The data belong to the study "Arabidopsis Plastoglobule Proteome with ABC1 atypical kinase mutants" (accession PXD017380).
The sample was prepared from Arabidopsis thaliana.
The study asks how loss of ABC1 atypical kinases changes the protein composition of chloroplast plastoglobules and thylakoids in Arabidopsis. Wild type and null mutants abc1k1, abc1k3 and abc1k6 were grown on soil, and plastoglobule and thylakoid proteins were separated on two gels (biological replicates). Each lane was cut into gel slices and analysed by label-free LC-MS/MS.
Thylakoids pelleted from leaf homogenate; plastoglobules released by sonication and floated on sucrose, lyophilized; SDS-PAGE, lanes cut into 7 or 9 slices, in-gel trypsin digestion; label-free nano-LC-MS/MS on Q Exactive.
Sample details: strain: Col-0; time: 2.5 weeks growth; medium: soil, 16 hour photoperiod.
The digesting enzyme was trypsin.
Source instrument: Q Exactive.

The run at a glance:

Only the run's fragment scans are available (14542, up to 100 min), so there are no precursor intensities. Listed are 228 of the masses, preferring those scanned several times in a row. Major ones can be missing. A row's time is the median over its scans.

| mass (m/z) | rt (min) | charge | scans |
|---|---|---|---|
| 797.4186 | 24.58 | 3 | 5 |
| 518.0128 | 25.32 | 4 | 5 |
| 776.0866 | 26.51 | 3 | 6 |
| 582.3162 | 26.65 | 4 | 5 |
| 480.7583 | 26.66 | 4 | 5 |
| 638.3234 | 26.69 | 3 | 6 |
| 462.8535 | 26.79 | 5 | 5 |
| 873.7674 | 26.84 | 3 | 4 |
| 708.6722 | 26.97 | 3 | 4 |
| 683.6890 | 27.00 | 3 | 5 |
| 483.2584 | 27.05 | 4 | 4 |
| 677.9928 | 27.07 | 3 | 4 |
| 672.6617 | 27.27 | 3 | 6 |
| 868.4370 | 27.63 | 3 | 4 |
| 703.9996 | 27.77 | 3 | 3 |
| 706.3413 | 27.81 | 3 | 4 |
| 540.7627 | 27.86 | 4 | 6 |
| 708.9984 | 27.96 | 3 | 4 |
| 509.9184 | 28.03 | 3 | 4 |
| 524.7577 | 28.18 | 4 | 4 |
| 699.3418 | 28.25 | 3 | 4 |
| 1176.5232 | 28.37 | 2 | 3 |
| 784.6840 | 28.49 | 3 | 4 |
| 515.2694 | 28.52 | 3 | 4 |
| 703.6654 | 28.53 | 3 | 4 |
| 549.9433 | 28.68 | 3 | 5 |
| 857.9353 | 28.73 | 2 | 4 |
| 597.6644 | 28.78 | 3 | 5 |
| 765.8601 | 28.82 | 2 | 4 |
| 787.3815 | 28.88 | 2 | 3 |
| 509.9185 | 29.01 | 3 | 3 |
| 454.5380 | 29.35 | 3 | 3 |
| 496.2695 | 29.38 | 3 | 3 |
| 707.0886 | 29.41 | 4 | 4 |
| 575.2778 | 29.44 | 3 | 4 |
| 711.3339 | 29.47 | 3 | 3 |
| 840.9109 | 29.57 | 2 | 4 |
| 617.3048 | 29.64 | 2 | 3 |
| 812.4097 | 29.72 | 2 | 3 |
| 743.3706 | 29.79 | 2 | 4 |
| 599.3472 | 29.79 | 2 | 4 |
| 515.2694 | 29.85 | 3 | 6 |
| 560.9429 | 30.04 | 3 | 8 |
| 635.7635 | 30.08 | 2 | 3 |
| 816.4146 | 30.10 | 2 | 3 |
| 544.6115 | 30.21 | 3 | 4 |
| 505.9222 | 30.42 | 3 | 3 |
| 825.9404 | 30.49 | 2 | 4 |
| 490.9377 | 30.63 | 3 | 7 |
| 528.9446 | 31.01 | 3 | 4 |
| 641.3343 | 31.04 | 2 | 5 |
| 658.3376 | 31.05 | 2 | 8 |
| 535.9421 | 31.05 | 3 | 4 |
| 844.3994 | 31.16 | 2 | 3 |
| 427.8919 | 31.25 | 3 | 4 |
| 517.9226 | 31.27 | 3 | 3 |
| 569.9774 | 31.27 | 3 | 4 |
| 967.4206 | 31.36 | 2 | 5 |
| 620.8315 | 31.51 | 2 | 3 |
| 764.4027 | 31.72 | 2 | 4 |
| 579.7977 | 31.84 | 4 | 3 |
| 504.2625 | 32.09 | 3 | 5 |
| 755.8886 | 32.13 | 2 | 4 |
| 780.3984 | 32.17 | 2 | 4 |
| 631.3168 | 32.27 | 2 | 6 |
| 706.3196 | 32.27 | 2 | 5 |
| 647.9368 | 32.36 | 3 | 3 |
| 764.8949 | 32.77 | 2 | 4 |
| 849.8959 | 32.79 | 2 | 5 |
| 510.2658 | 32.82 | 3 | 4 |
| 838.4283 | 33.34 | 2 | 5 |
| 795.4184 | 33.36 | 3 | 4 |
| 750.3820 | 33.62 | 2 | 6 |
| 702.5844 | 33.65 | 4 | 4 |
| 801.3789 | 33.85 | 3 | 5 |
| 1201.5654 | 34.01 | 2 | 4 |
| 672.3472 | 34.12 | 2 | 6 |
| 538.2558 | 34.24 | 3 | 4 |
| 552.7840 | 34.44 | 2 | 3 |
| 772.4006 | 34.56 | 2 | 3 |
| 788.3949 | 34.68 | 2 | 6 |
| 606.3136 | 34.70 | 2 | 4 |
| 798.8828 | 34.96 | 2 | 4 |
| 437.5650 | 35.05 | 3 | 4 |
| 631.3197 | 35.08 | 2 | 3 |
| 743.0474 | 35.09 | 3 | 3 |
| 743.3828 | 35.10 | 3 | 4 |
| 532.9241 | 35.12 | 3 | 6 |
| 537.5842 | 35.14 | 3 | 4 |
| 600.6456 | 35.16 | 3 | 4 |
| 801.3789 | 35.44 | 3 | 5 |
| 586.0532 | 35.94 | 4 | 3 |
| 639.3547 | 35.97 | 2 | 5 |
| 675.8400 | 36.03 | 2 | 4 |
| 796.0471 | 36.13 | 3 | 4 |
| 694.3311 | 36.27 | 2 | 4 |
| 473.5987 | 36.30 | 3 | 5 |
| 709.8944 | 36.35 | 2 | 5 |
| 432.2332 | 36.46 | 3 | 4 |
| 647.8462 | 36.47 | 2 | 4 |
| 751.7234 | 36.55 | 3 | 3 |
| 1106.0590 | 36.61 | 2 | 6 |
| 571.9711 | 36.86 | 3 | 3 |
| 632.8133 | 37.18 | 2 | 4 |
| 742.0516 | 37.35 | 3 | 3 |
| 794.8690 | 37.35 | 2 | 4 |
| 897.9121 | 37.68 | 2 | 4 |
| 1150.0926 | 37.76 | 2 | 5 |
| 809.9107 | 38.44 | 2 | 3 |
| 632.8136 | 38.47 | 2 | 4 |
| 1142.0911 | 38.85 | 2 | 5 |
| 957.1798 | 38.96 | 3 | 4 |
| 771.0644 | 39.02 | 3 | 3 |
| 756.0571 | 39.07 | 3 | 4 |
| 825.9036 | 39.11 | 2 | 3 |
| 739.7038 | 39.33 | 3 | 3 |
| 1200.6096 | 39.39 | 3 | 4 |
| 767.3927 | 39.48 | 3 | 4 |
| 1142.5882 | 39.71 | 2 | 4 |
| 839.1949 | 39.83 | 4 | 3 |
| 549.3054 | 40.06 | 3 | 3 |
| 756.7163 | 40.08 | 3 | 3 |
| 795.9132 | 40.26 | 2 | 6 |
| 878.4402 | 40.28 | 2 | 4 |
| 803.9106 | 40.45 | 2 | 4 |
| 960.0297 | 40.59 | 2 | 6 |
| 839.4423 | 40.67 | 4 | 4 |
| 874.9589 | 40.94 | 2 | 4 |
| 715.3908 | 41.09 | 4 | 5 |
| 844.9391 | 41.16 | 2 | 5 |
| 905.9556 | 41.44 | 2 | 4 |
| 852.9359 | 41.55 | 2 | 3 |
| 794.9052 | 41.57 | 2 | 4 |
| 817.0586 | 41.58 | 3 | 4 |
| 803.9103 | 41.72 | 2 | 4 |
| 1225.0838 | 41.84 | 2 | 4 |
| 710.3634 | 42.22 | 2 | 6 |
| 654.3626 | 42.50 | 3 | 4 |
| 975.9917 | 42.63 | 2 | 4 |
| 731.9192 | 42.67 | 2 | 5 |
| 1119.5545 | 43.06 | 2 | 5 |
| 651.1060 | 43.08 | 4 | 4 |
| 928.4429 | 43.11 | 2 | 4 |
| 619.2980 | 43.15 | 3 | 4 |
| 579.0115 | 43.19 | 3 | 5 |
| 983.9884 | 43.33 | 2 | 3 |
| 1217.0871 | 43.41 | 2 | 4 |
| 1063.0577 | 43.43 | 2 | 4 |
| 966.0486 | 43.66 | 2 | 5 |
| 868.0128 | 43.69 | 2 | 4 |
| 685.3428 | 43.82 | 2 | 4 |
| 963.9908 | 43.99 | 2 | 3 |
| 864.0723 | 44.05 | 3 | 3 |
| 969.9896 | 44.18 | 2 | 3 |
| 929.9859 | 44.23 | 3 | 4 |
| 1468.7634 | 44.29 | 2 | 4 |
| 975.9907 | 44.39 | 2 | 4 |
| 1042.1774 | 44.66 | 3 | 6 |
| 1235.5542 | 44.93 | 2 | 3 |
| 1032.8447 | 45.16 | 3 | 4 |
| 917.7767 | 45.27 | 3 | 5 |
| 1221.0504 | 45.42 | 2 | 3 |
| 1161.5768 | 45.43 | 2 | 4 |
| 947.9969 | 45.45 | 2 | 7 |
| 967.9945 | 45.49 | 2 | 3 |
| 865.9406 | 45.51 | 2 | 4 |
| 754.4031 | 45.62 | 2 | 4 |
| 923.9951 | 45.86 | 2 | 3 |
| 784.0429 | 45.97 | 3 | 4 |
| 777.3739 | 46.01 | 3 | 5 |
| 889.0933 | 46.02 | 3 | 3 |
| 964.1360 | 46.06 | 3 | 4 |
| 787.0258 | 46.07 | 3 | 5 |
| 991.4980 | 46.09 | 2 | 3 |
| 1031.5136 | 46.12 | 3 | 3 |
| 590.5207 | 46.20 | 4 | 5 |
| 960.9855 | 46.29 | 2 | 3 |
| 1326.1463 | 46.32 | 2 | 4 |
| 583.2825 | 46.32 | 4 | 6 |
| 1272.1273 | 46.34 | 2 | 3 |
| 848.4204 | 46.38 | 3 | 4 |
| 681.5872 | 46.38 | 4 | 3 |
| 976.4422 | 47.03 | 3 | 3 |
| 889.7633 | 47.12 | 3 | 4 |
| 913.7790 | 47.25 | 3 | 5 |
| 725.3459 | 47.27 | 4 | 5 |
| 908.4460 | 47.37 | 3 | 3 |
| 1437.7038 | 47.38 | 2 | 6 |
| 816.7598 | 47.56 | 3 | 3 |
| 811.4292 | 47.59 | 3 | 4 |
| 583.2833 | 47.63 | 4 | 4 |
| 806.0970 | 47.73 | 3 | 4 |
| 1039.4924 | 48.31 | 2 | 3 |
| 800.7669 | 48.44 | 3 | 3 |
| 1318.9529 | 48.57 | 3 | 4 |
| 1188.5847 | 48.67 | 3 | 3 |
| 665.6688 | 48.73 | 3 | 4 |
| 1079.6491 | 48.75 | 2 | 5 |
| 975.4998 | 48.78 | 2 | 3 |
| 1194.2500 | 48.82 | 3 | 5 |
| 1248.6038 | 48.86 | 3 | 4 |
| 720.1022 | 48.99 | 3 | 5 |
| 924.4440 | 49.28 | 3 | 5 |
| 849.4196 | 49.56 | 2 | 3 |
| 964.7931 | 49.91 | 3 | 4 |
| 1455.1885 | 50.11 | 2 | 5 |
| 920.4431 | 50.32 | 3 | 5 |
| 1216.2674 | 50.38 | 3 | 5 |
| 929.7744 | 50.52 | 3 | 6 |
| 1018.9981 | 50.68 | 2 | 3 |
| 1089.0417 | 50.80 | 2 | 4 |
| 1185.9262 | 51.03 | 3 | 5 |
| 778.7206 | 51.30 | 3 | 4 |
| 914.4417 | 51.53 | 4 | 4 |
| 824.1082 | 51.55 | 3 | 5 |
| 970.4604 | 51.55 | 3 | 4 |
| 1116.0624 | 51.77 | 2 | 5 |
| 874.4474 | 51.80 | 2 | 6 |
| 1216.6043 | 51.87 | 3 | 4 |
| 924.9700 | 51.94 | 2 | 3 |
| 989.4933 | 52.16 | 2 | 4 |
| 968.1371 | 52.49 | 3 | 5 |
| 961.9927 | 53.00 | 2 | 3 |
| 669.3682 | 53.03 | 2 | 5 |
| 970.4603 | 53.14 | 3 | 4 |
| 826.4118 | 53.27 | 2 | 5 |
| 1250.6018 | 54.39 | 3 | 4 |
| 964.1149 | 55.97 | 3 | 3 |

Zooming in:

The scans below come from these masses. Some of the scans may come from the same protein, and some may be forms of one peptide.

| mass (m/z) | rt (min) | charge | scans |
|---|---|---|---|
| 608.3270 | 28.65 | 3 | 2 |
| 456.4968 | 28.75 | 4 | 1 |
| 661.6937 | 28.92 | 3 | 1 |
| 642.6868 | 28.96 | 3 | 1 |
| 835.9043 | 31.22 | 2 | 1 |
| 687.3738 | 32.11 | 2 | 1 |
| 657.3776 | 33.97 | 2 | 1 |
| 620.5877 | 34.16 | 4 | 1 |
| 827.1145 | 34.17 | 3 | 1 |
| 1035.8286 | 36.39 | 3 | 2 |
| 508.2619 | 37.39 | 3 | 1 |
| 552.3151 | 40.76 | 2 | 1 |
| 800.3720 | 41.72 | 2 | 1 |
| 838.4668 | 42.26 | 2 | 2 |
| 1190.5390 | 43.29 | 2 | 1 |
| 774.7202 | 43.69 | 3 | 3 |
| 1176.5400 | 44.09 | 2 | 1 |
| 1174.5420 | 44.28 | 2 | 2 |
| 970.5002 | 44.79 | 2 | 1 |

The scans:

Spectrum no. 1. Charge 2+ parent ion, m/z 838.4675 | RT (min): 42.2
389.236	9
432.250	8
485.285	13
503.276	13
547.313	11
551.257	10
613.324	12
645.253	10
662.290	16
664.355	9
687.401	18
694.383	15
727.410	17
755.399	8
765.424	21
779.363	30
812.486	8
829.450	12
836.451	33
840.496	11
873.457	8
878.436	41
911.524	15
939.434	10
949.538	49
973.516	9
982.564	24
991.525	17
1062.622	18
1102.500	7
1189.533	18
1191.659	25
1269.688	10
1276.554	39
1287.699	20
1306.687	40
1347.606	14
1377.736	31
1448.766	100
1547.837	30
Labelled peaks:
1448.77,y14+
949.54,y9+
1306.69,y12+
836.45,y8+
1377.74,y13+
1547.84,y15+
1191.66,y11+
982.56,b10+
765.42,y7+
1287.70,b13+
1062.62,y10+
727.41,b7+
911.52,b9+
694.38,y6+
829.45,p-H2O++
547.31,y5+
840.50,b8+
1269.69,b13-H2O+
389.24,y3+
812.49,a8+
Candidate: KVAADEILAAFSAIEK (prob. 0.99)
From: hypothetical protein (AT9943_LOCUS1560, A0A7G2DXL7)

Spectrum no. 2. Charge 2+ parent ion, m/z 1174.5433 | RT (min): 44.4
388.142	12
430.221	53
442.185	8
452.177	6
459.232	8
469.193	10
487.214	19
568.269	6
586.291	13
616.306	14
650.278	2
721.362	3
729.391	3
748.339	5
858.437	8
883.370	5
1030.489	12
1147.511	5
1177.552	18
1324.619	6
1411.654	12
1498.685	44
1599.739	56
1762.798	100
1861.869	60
Labelled peaks:
1762.80,y15+
1861.87,y16+
1599.74,y14+
1498.69,y13+
487.21,b5+
1177.55,y10+
616.31,y5+
586.29,b6+
388.14,b4+
1411.65,y12+
1030.49,y9+
858.44,y7+
1324.62,y11+
568.27,b6-H2O+
729.39,y6+
Candidate: SGDQVVYTSSFFGDELWPADK (prob. 0.99)
From: Rubredoxin family protein (AN1_LOCUS22495, A0A5S9Y595)

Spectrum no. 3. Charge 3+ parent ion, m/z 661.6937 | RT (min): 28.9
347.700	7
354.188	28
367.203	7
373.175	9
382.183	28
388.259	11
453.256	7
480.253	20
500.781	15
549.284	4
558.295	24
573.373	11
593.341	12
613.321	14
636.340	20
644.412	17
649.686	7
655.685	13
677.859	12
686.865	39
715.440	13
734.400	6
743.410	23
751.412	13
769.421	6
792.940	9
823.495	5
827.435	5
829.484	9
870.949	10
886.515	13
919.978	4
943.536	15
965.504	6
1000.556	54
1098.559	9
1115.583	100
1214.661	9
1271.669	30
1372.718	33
Labelled peaks:
1115.58,y12+
1000.56,y11+
686.87,y15++
1372.72,y15+
1271.67,y14+
558.30,y12++
743.41,y16++
480.25,b6-H2O+
636.34,y14++
644.41,y6+
943.54,y10+
500.78,y11++
751.41,b9-H2O+
715.44,y7+
886.52,y9+
655.69,p-H2O+++
593.34,b7-H2O+
677.86,y15-H2O++
573.37,y5+
388.26,y4+
1098.56,y12-NH3+
829.48,y8+
1214.66,y13+
792.94,y17++
373.18,internal TGVD
965.50,b11-H2O+
734.40,y16-H2O++
769.42,b9+
549.28,y12-H2O++
Candidate: QGGGVVITGVDGGGNAAK(+57.02)AGLK (prob. 0.90)
From: Rubredoxin family protein (AN1_LOCUS22495, A0A5S9Y595)

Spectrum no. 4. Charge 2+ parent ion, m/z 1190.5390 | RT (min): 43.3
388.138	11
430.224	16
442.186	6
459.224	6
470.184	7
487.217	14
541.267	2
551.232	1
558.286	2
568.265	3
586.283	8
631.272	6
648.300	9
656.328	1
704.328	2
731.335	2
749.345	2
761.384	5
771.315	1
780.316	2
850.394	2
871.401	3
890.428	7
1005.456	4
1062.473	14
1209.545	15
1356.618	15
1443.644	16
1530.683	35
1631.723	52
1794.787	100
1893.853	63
Against scan 2, the neutral mass is about 31.99 Da heavier. Recurring here: scan 2's b5+ and b6+. Moved by the same mass: that scan's y5+ to 648.30, y6+ to 761.38, y7+ to 890.43, y9+ to 1062.47, y10+ to 1209.55.
Labelled peaks:
1794.79,y15+
1893.85,y16+
1631.72,y14+
1530.68,y13+
1443.64,y12+
1356.62,y11+
1209.55,y10+
1062.47,y9+
487.22,b5+
648.30,y5+
586.28,b6+
470.18,b5-NH3+
890.43,y7+
459.22,a5+
631.27,y5-NH3+
761.38,y6+
1005.46,y8+
558.29,a6+
749.35,b7+
850.39,b8+
731.34,b7-H2O+
Candidate: SGDQVVYTSSFFGDELW(+31.99)PADK (prob. 0.90)
From: Rubredoxin family protein (AN1_LOCUS22495, A0A5S9Y595)

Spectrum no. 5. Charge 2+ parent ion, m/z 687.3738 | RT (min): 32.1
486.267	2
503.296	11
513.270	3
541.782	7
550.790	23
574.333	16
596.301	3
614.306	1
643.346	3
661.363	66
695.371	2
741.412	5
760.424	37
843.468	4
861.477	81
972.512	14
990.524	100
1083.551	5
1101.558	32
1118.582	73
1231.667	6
Labelled peaks:
990.52,y9+
861.48,y8+
1118.58,y10+
661.36,y6+
760.42,y7+
1101.56,y10-NH3+
550.79,y10-H2O++
574.33,y5+
972.51,b10+
503.30,y4+
1231.67,y11+
843.47,y8-H2O+
643.35,y6-H2O+
513.27,b5+
596.30,b6-H2O+
486.27,y4-NH3+
695.37,b7-H2O+
614.31,b6+
Candidate: AAIQETVSATLNR (prob. 0.99)
From: Photosystem II stability/assembly factor HCF136, chloroplastic (HCF136, O82660)

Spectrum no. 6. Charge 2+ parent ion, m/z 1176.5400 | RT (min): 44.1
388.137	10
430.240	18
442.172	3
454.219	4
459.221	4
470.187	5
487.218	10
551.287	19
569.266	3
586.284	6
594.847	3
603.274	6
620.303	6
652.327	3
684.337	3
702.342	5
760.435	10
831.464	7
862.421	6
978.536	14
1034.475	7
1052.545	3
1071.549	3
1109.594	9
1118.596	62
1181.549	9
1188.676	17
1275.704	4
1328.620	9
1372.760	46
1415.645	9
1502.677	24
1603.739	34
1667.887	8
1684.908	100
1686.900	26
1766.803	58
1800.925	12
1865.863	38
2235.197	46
Compared with scan 2, the neutral mass is about 3.99 Da heavier. Recurring here: that scan's b5+ and b6+. Shifted by that mass: scan 2's y5+ to 620.30, y7+ to 862.42, y9+ to 1034.48, y10+ to 1181.55, y11+ to 1328.62.
Labelled peaks:
1766.80,y15+
1865.86,y16+
1603.74,y14+
1502.68,y13+
487.22,b5+
1415.65,y12+
1181.55,y10+
1328.62,y11+
1034.48,y9+
586.28,b6+
620.30,y5+
862.42,y7+
603.27,y5-NH3+
470.19,b5-NH3+
459.22,a5+
569.27,b6-NH3+
Candidate: SGDQVVYTSSFFGDELW(+3.99)PADK (prob. 0.85) or something else (prob. 0.15)
From: Rubredoxin family protein (AN1_LOCUS22495, A0A5S9Y595)

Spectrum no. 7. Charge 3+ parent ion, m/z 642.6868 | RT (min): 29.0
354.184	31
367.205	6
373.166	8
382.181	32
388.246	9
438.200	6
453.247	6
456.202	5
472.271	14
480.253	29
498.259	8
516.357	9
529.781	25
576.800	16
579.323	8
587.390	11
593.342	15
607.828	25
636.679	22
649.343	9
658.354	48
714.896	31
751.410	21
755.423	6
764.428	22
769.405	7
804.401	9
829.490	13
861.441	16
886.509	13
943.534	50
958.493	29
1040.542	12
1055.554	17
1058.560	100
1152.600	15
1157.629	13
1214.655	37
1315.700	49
Relative to scan 3, the neutral mass is about 57.02 Da lighter. Shifted by that mass: scan 3's y5+ to 516.36, y6+ to 587.39, y9+ to 829.49, y10+ to 886.51, y11+ to 943.53.
Labelled peaks:
1058.56,y12+
943.53,y11+
1315.70,y15+
658.35,y15++
1214.66,y14+
714.90,y16++
480.25,b6-H2O+
607.83,y14++
529.78,y12++
764.43,y17++
636.68,p-H2O+++
751.41,b9-H2O+
593.34,b7-H2O+
472.27,y11++
829.49,y9+
886.51,y10+
1157.63,y13+
1040.54,b12+
587.39,y6+
649.34,y15-H2O++
516.36,y5+
579.32,y13++
755.42,y17-H2O++
Candidate: QGGGVVITGVDGGGNAAKAGLK (prob. 0.99)
From: Rubredoxin family protein (AN1_LOCUS22495, A0A5S9Y595)

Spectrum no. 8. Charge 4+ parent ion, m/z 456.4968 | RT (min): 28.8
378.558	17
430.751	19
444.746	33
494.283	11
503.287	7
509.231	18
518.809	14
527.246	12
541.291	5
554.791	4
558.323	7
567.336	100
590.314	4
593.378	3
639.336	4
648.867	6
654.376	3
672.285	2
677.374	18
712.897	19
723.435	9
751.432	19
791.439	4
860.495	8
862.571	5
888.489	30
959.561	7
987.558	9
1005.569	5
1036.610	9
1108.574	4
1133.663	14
Labelled peaks:
567.34,y9++
751.43,internal PC(+71.04)IRPI
712.90,y12++
509.23,b6-H2O+
677.37,y11++
378.56,y9+++
1133.66,y9+
518.81,y8++
527.25,b6+
1036.61,y8+
648.87,y10++
541.29,internal PC(+71.04)IR
862.57,y7+
593.38,y5+
Candidate: AETPAGYPC(+71.04)IRPIHVK (prob. 0.40) or something else (prob. 0.60)
From: Germin-like protein subfamily 3 member 1 (GLP1, P94040), if the peptide is right

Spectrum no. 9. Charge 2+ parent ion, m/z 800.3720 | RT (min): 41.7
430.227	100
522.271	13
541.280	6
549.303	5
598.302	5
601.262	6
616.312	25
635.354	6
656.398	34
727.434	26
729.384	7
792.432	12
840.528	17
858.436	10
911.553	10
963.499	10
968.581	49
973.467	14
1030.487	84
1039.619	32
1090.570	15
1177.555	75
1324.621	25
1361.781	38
Against scan 2, the neutral mass is about 748.34 Da lighter. Recurring here: scan 2's y5+, y6+, y7+, y9+, y10+ and y11+.
Labelled peaks:
430.23,y4+
1030.49,y9+
1177.56,y10+
616.31,y5+
1324.62,y11+
973.47,y8+
858.44,y7+
729.38,y6+
598.30,y5-H2O+
Candidate: TSSFFGDELWPADK (prob. 0.99)
From: Rubredoxin family protein (AN1_LOCUS22495, A0A5S9Y595)

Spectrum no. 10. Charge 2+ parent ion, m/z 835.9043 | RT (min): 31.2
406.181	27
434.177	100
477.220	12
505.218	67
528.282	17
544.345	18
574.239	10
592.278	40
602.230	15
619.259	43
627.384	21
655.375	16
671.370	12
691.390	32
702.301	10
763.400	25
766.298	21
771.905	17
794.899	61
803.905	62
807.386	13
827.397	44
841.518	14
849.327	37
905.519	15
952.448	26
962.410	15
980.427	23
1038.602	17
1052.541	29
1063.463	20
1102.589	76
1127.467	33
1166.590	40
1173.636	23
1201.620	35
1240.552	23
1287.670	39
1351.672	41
Labelled peaks:
434.18,b4+
1102.59,y10-CH4SO+
505.22,b5+
803.91,p-CH4SO++
827.40,p-NH3++
619.26,b6+
1351.67,y12+
1166.59,y10+
1287.67,y12-CH4SO+
849.33,b8-H2O+
1127.47,b10+
691.39,y6+
1052.54,y9+
406.18,a4+
1240.55,b11+
1173.64,y11-CH4SO+
980.43,b9+
766.30,b7+
627.38,y6-CH4SO+
1063.46,b10-CH4SO+
544.35,y5+
962.41,b9-H2O+
905.52,y8+
602.23,b6-NH3+
841.52,y8-CH4SO+
477.22,a5+
702.30,b7-CH4SO+
Candidate: (-17.03)-QHANANM(+15.99)TIM(+15.99)LIGNK (prob. 0.99)
From: Ras-related protein RABB1c (RABB1C, P92963)

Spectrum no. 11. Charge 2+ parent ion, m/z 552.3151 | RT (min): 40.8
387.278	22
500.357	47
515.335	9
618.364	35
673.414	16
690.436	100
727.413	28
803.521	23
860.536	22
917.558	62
Labelled peaks:
690.44,y5+
917.56,y8+
500.36,y4+
803.52,y6+
387.28,y3+
860.54,y7+
673.41,y5-NH3+
Candidate: ADGGLW(+3.99)LLVR (prob. 0.90)
From: Photosystem II stability/assembly factor HCF136, chloroplastic (HCF136, O82660)

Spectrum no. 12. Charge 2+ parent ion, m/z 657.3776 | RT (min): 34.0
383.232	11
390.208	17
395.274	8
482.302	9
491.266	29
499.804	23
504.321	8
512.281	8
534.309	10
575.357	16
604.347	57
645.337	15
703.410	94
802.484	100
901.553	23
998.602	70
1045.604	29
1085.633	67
Labelled peaks:
802.48,y8+
703.41,y7+
998.60,y10+
1085.63,y11+
604.35,y6+
491.27,y5+
499.80,y10++
901.55,y9+
390.21,y4+
383.23,internal SPVV
534.31,y11-H2O++
512.28,b5+
Candidate: VESPVVVITGASR (prob. 0.99)
From: 3-oxoacyl-[acyl-carrier-protein] reductase, chloroplastic (At1g24360, P33207)

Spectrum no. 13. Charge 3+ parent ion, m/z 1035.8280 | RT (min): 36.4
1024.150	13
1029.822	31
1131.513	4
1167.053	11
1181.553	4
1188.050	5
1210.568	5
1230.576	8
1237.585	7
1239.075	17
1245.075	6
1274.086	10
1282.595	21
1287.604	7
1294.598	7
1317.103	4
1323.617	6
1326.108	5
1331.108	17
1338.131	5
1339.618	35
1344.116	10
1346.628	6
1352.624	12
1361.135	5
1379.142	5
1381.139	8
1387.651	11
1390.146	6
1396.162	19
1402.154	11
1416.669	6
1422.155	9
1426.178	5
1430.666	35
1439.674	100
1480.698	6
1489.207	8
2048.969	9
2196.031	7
Labelled peaks: nothing assigned
Candidate: unknown

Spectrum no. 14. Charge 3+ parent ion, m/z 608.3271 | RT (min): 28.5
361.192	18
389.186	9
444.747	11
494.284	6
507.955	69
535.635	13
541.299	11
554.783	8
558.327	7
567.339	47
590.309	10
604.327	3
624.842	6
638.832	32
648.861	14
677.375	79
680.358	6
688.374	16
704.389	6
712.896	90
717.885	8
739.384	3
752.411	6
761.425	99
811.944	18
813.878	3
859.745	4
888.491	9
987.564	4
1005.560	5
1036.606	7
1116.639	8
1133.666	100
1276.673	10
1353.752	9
Labelled peaks:
1133.67,y9+
761.43,y13++
712.90,y12++
677.38,y11++
567.34,y9++
811.94,y14++
648.86,y10++
1353.75,y11+
1116.64,y9-NH3+
1036.61,y8+
704.39,y12-NH3++
Candidate: AETPAGYPC(+57.02)IR(+14.02)PIHVK (prob. 0.35) or something else (prob. 0.65)
From: Germin-like protein subfamily 3 member 1 (GLP1, P94040), if the peptide is right

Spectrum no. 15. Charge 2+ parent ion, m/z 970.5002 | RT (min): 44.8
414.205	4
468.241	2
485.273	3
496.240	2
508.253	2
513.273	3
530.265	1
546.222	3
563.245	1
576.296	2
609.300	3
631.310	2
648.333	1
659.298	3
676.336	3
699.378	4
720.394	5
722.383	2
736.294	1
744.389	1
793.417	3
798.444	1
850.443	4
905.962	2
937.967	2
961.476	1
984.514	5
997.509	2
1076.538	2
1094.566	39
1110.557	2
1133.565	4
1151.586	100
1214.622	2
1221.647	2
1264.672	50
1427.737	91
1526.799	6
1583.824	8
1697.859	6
Labelled peaks:
1151.59,y11+
1427.74,y13+
1264.67,y12+
1094.57,y10+
1583.82,y15+
1526.80,y14+
1697.86,y16+
414.21,b4+
850.44,y8+
1133.57,y11-H2O+
609.30,y5+
485.27,a5+
659.30,b6-NH3+
513.27,b5+
793.42,y7+
676.34,b6+
997.51,y9+
508.25,y4+
722.38,y6+
576.30,y11++
496.24,b5-NH3+
648.33,a6+
Candidate: IENGVYLGPFGALTFEGR (prob. 0.99)
From: hypothetical protein (AT9943_LOCUS1560, A0A7G2DXL7)

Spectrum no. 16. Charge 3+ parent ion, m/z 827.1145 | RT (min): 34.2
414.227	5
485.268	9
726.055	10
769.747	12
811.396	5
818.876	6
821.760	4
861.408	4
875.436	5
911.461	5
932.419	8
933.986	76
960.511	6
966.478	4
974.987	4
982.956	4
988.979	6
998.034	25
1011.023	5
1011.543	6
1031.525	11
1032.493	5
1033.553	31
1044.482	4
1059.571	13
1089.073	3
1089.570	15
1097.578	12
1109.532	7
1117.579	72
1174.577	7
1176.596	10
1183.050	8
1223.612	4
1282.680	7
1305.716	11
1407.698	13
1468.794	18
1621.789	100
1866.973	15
Labelled peaks:
933.99,y17++
1117.58,b21++
1033.55,y19++
998.03,y18++
1468.79,y13+
1866.97,y17+
1059.57,y10+
1097.58,y20++
769.75,y21+++
1305.72,y12+
485.27,b5+
960.51,y9+
1011.54,b10+
414.23,b4+
1089.07,y20-NH3++
Candidate: TAIQAKPDSVYFVVSRGAEVDVK (prob. 0.90)
From: Rubredoxin family protein (AN1_LOCUS22495, A0A5S9Y595)

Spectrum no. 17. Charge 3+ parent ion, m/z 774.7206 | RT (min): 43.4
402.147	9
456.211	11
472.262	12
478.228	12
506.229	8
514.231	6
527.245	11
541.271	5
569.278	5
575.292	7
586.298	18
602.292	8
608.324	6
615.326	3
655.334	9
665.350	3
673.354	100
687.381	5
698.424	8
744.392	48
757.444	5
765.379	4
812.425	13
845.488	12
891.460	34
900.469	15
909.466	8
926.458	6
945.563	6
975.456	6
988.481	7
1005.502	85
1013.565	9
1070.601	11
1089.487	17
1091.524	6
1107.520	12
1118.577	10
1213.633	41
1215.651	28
Labelled peaks: nothing assigned
Candidate: unknown

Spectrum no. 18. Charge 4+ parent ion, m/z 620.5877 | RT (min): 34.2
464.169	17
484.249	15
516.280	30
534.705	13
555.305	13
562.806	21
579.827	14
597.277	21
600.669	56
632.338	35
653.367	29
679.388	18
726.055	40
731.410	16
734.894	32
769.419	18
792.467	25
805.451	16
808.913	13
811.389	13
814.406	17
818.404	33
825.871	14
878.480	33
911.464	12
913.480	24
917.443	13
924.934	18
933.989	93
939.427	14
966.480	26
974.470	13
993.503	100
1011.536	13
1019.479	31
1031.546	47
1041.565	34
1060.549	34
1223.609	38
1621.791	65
Labelled peaks:
933.99,y17++
1041.57,y10-H2O+
734.89,y13++
653.37,y12++
579.83,y11++
1011.54,b10+
Candidate: TAIQAKPDSVYFVVSRGAEVDVK (prob. 0.60) or something else (prob. 0.40)
From: Rubredoxin family protein (AN1_LOCUS22495, A0A5S9Y595), if the peptide is right

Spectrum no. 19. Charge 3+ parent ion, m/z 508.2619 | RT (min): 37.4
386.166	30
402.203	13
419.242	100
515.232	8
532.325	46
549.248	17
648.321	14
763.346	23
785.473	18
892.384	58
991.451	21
Labelled peaks:
419.24,y3+
892.38,b7+
532.33,y4+
763.35,b6+
991.45,b8+
549.25,b4+
648.32,b5+
Candidate: TFHYVDEVLPFR (prob. 0.99)
From: Protein PAM71, chloroplastic (PAM71, Q94AX5)

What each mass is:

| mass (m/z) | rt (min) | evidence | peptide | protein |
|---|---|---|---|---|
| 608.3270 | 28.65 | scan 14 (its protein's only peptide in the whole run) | AETPAGYPC(+57.02)IR(+14.02)PIHVK (only a guess) | GLP1, if the peptide is right (rests on one peptide) |
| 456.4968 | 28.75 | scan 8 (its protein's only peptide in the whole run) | AETPAGYPC(+71.04)IRPIHVK (only a guess) | GLP1, if the peptide is right (rests on one peptide) |
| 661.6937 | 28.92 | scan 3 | QGGGVVITGVDGGGNAAK(+57.02)AGLK | Rubredoxin family protein (A0A5S9Y595) |
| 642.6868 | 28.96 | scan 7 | QGGGVVITGVDGGGNAAKAGLK | Rubredoxin family protein (A0A5S9Y595) |
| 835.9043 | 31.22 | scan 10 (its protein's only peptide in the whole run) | (-17.03)-QHANANM(+15.99)TIM(+15.99)LIGNK | RABB1C (rests on one peptide) |
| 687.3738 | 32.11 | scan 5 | AAIQETVSATLNR | HCF136 |
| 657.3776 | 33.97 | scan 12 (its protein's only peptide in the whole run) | VESPVVVITGASR | At1g24360 (rests on one peptide) |
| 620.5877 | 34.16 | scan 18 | TAIQAKPDSVYFVVSRGAEVDVK (uncertain) | Rubredoxin family protein (A0A5S9Y595), if the peptide is right |
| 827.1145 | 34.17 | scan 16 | TAIQAKPDSVYFVVSRGAEVDVK | Rubredoxin family protein (A0A5S9Y595) |
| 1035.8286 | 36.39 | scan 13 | unknown | - |
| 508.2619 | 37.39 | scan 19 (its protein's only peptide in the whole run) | TFHYVDEVLPFR | PAM71 (rests on one peptide) |
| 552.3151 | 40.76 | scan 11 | ADGGLW(+3.99)LLVR | HCF136 |
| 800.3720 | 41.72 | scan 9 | TSSFFGDELWPADK | Rubredoxin family protein (A0A5S9Y595) |
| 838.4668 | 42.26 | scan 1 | KVAADEILAAFSAIEK | hypothetical protein (A0A7G2DXL7) |
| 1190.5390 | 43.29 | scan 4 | SGDQVVYTSSFFGDELW(+31.99)PADK | Rubredoxin family protein (A0A5S9Y595) |
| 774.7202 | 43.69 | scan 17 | unknown | - |
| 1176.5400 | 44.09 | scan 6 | SGDQVVYTSSFFGDELW(+3.99)PADK | Rubredoxin family protein (A0A5S9Y595) |
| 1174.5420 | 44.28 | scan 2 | SGDQVVYTSSFFGDELWPADK | Rubredoxin family protein (A0A5S9Y595) |
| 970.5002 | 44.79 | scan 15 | IENGVYLGPFGALTFEGR | hypothetical protein (A0A7G2DXL7) |

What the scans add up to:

- Scans 1 and 15: 2 peptides of hypothetical protein (AT9943_LOCUS1560, A0A7G2DXL7). These scans cover residues 65-80 and 133-150 of its 423 residues.
- Scans 2, 3, 4, 6, 7, 9 and 16: 4 peptides of Rubredoxin family protein (AN1_LOCUS22495, A0A5S9Y595). These scans cover residues 102-144 and 150-172 of its 271 residues. Scan 18 may belong here too.
- Scans 5 and 11: 2 peptides of Photosystem II stability/assembly factor HCF136, chloroplastic (HCF136, O82660). These scans cover residues 221-233 and 298-307 of its 403 residues.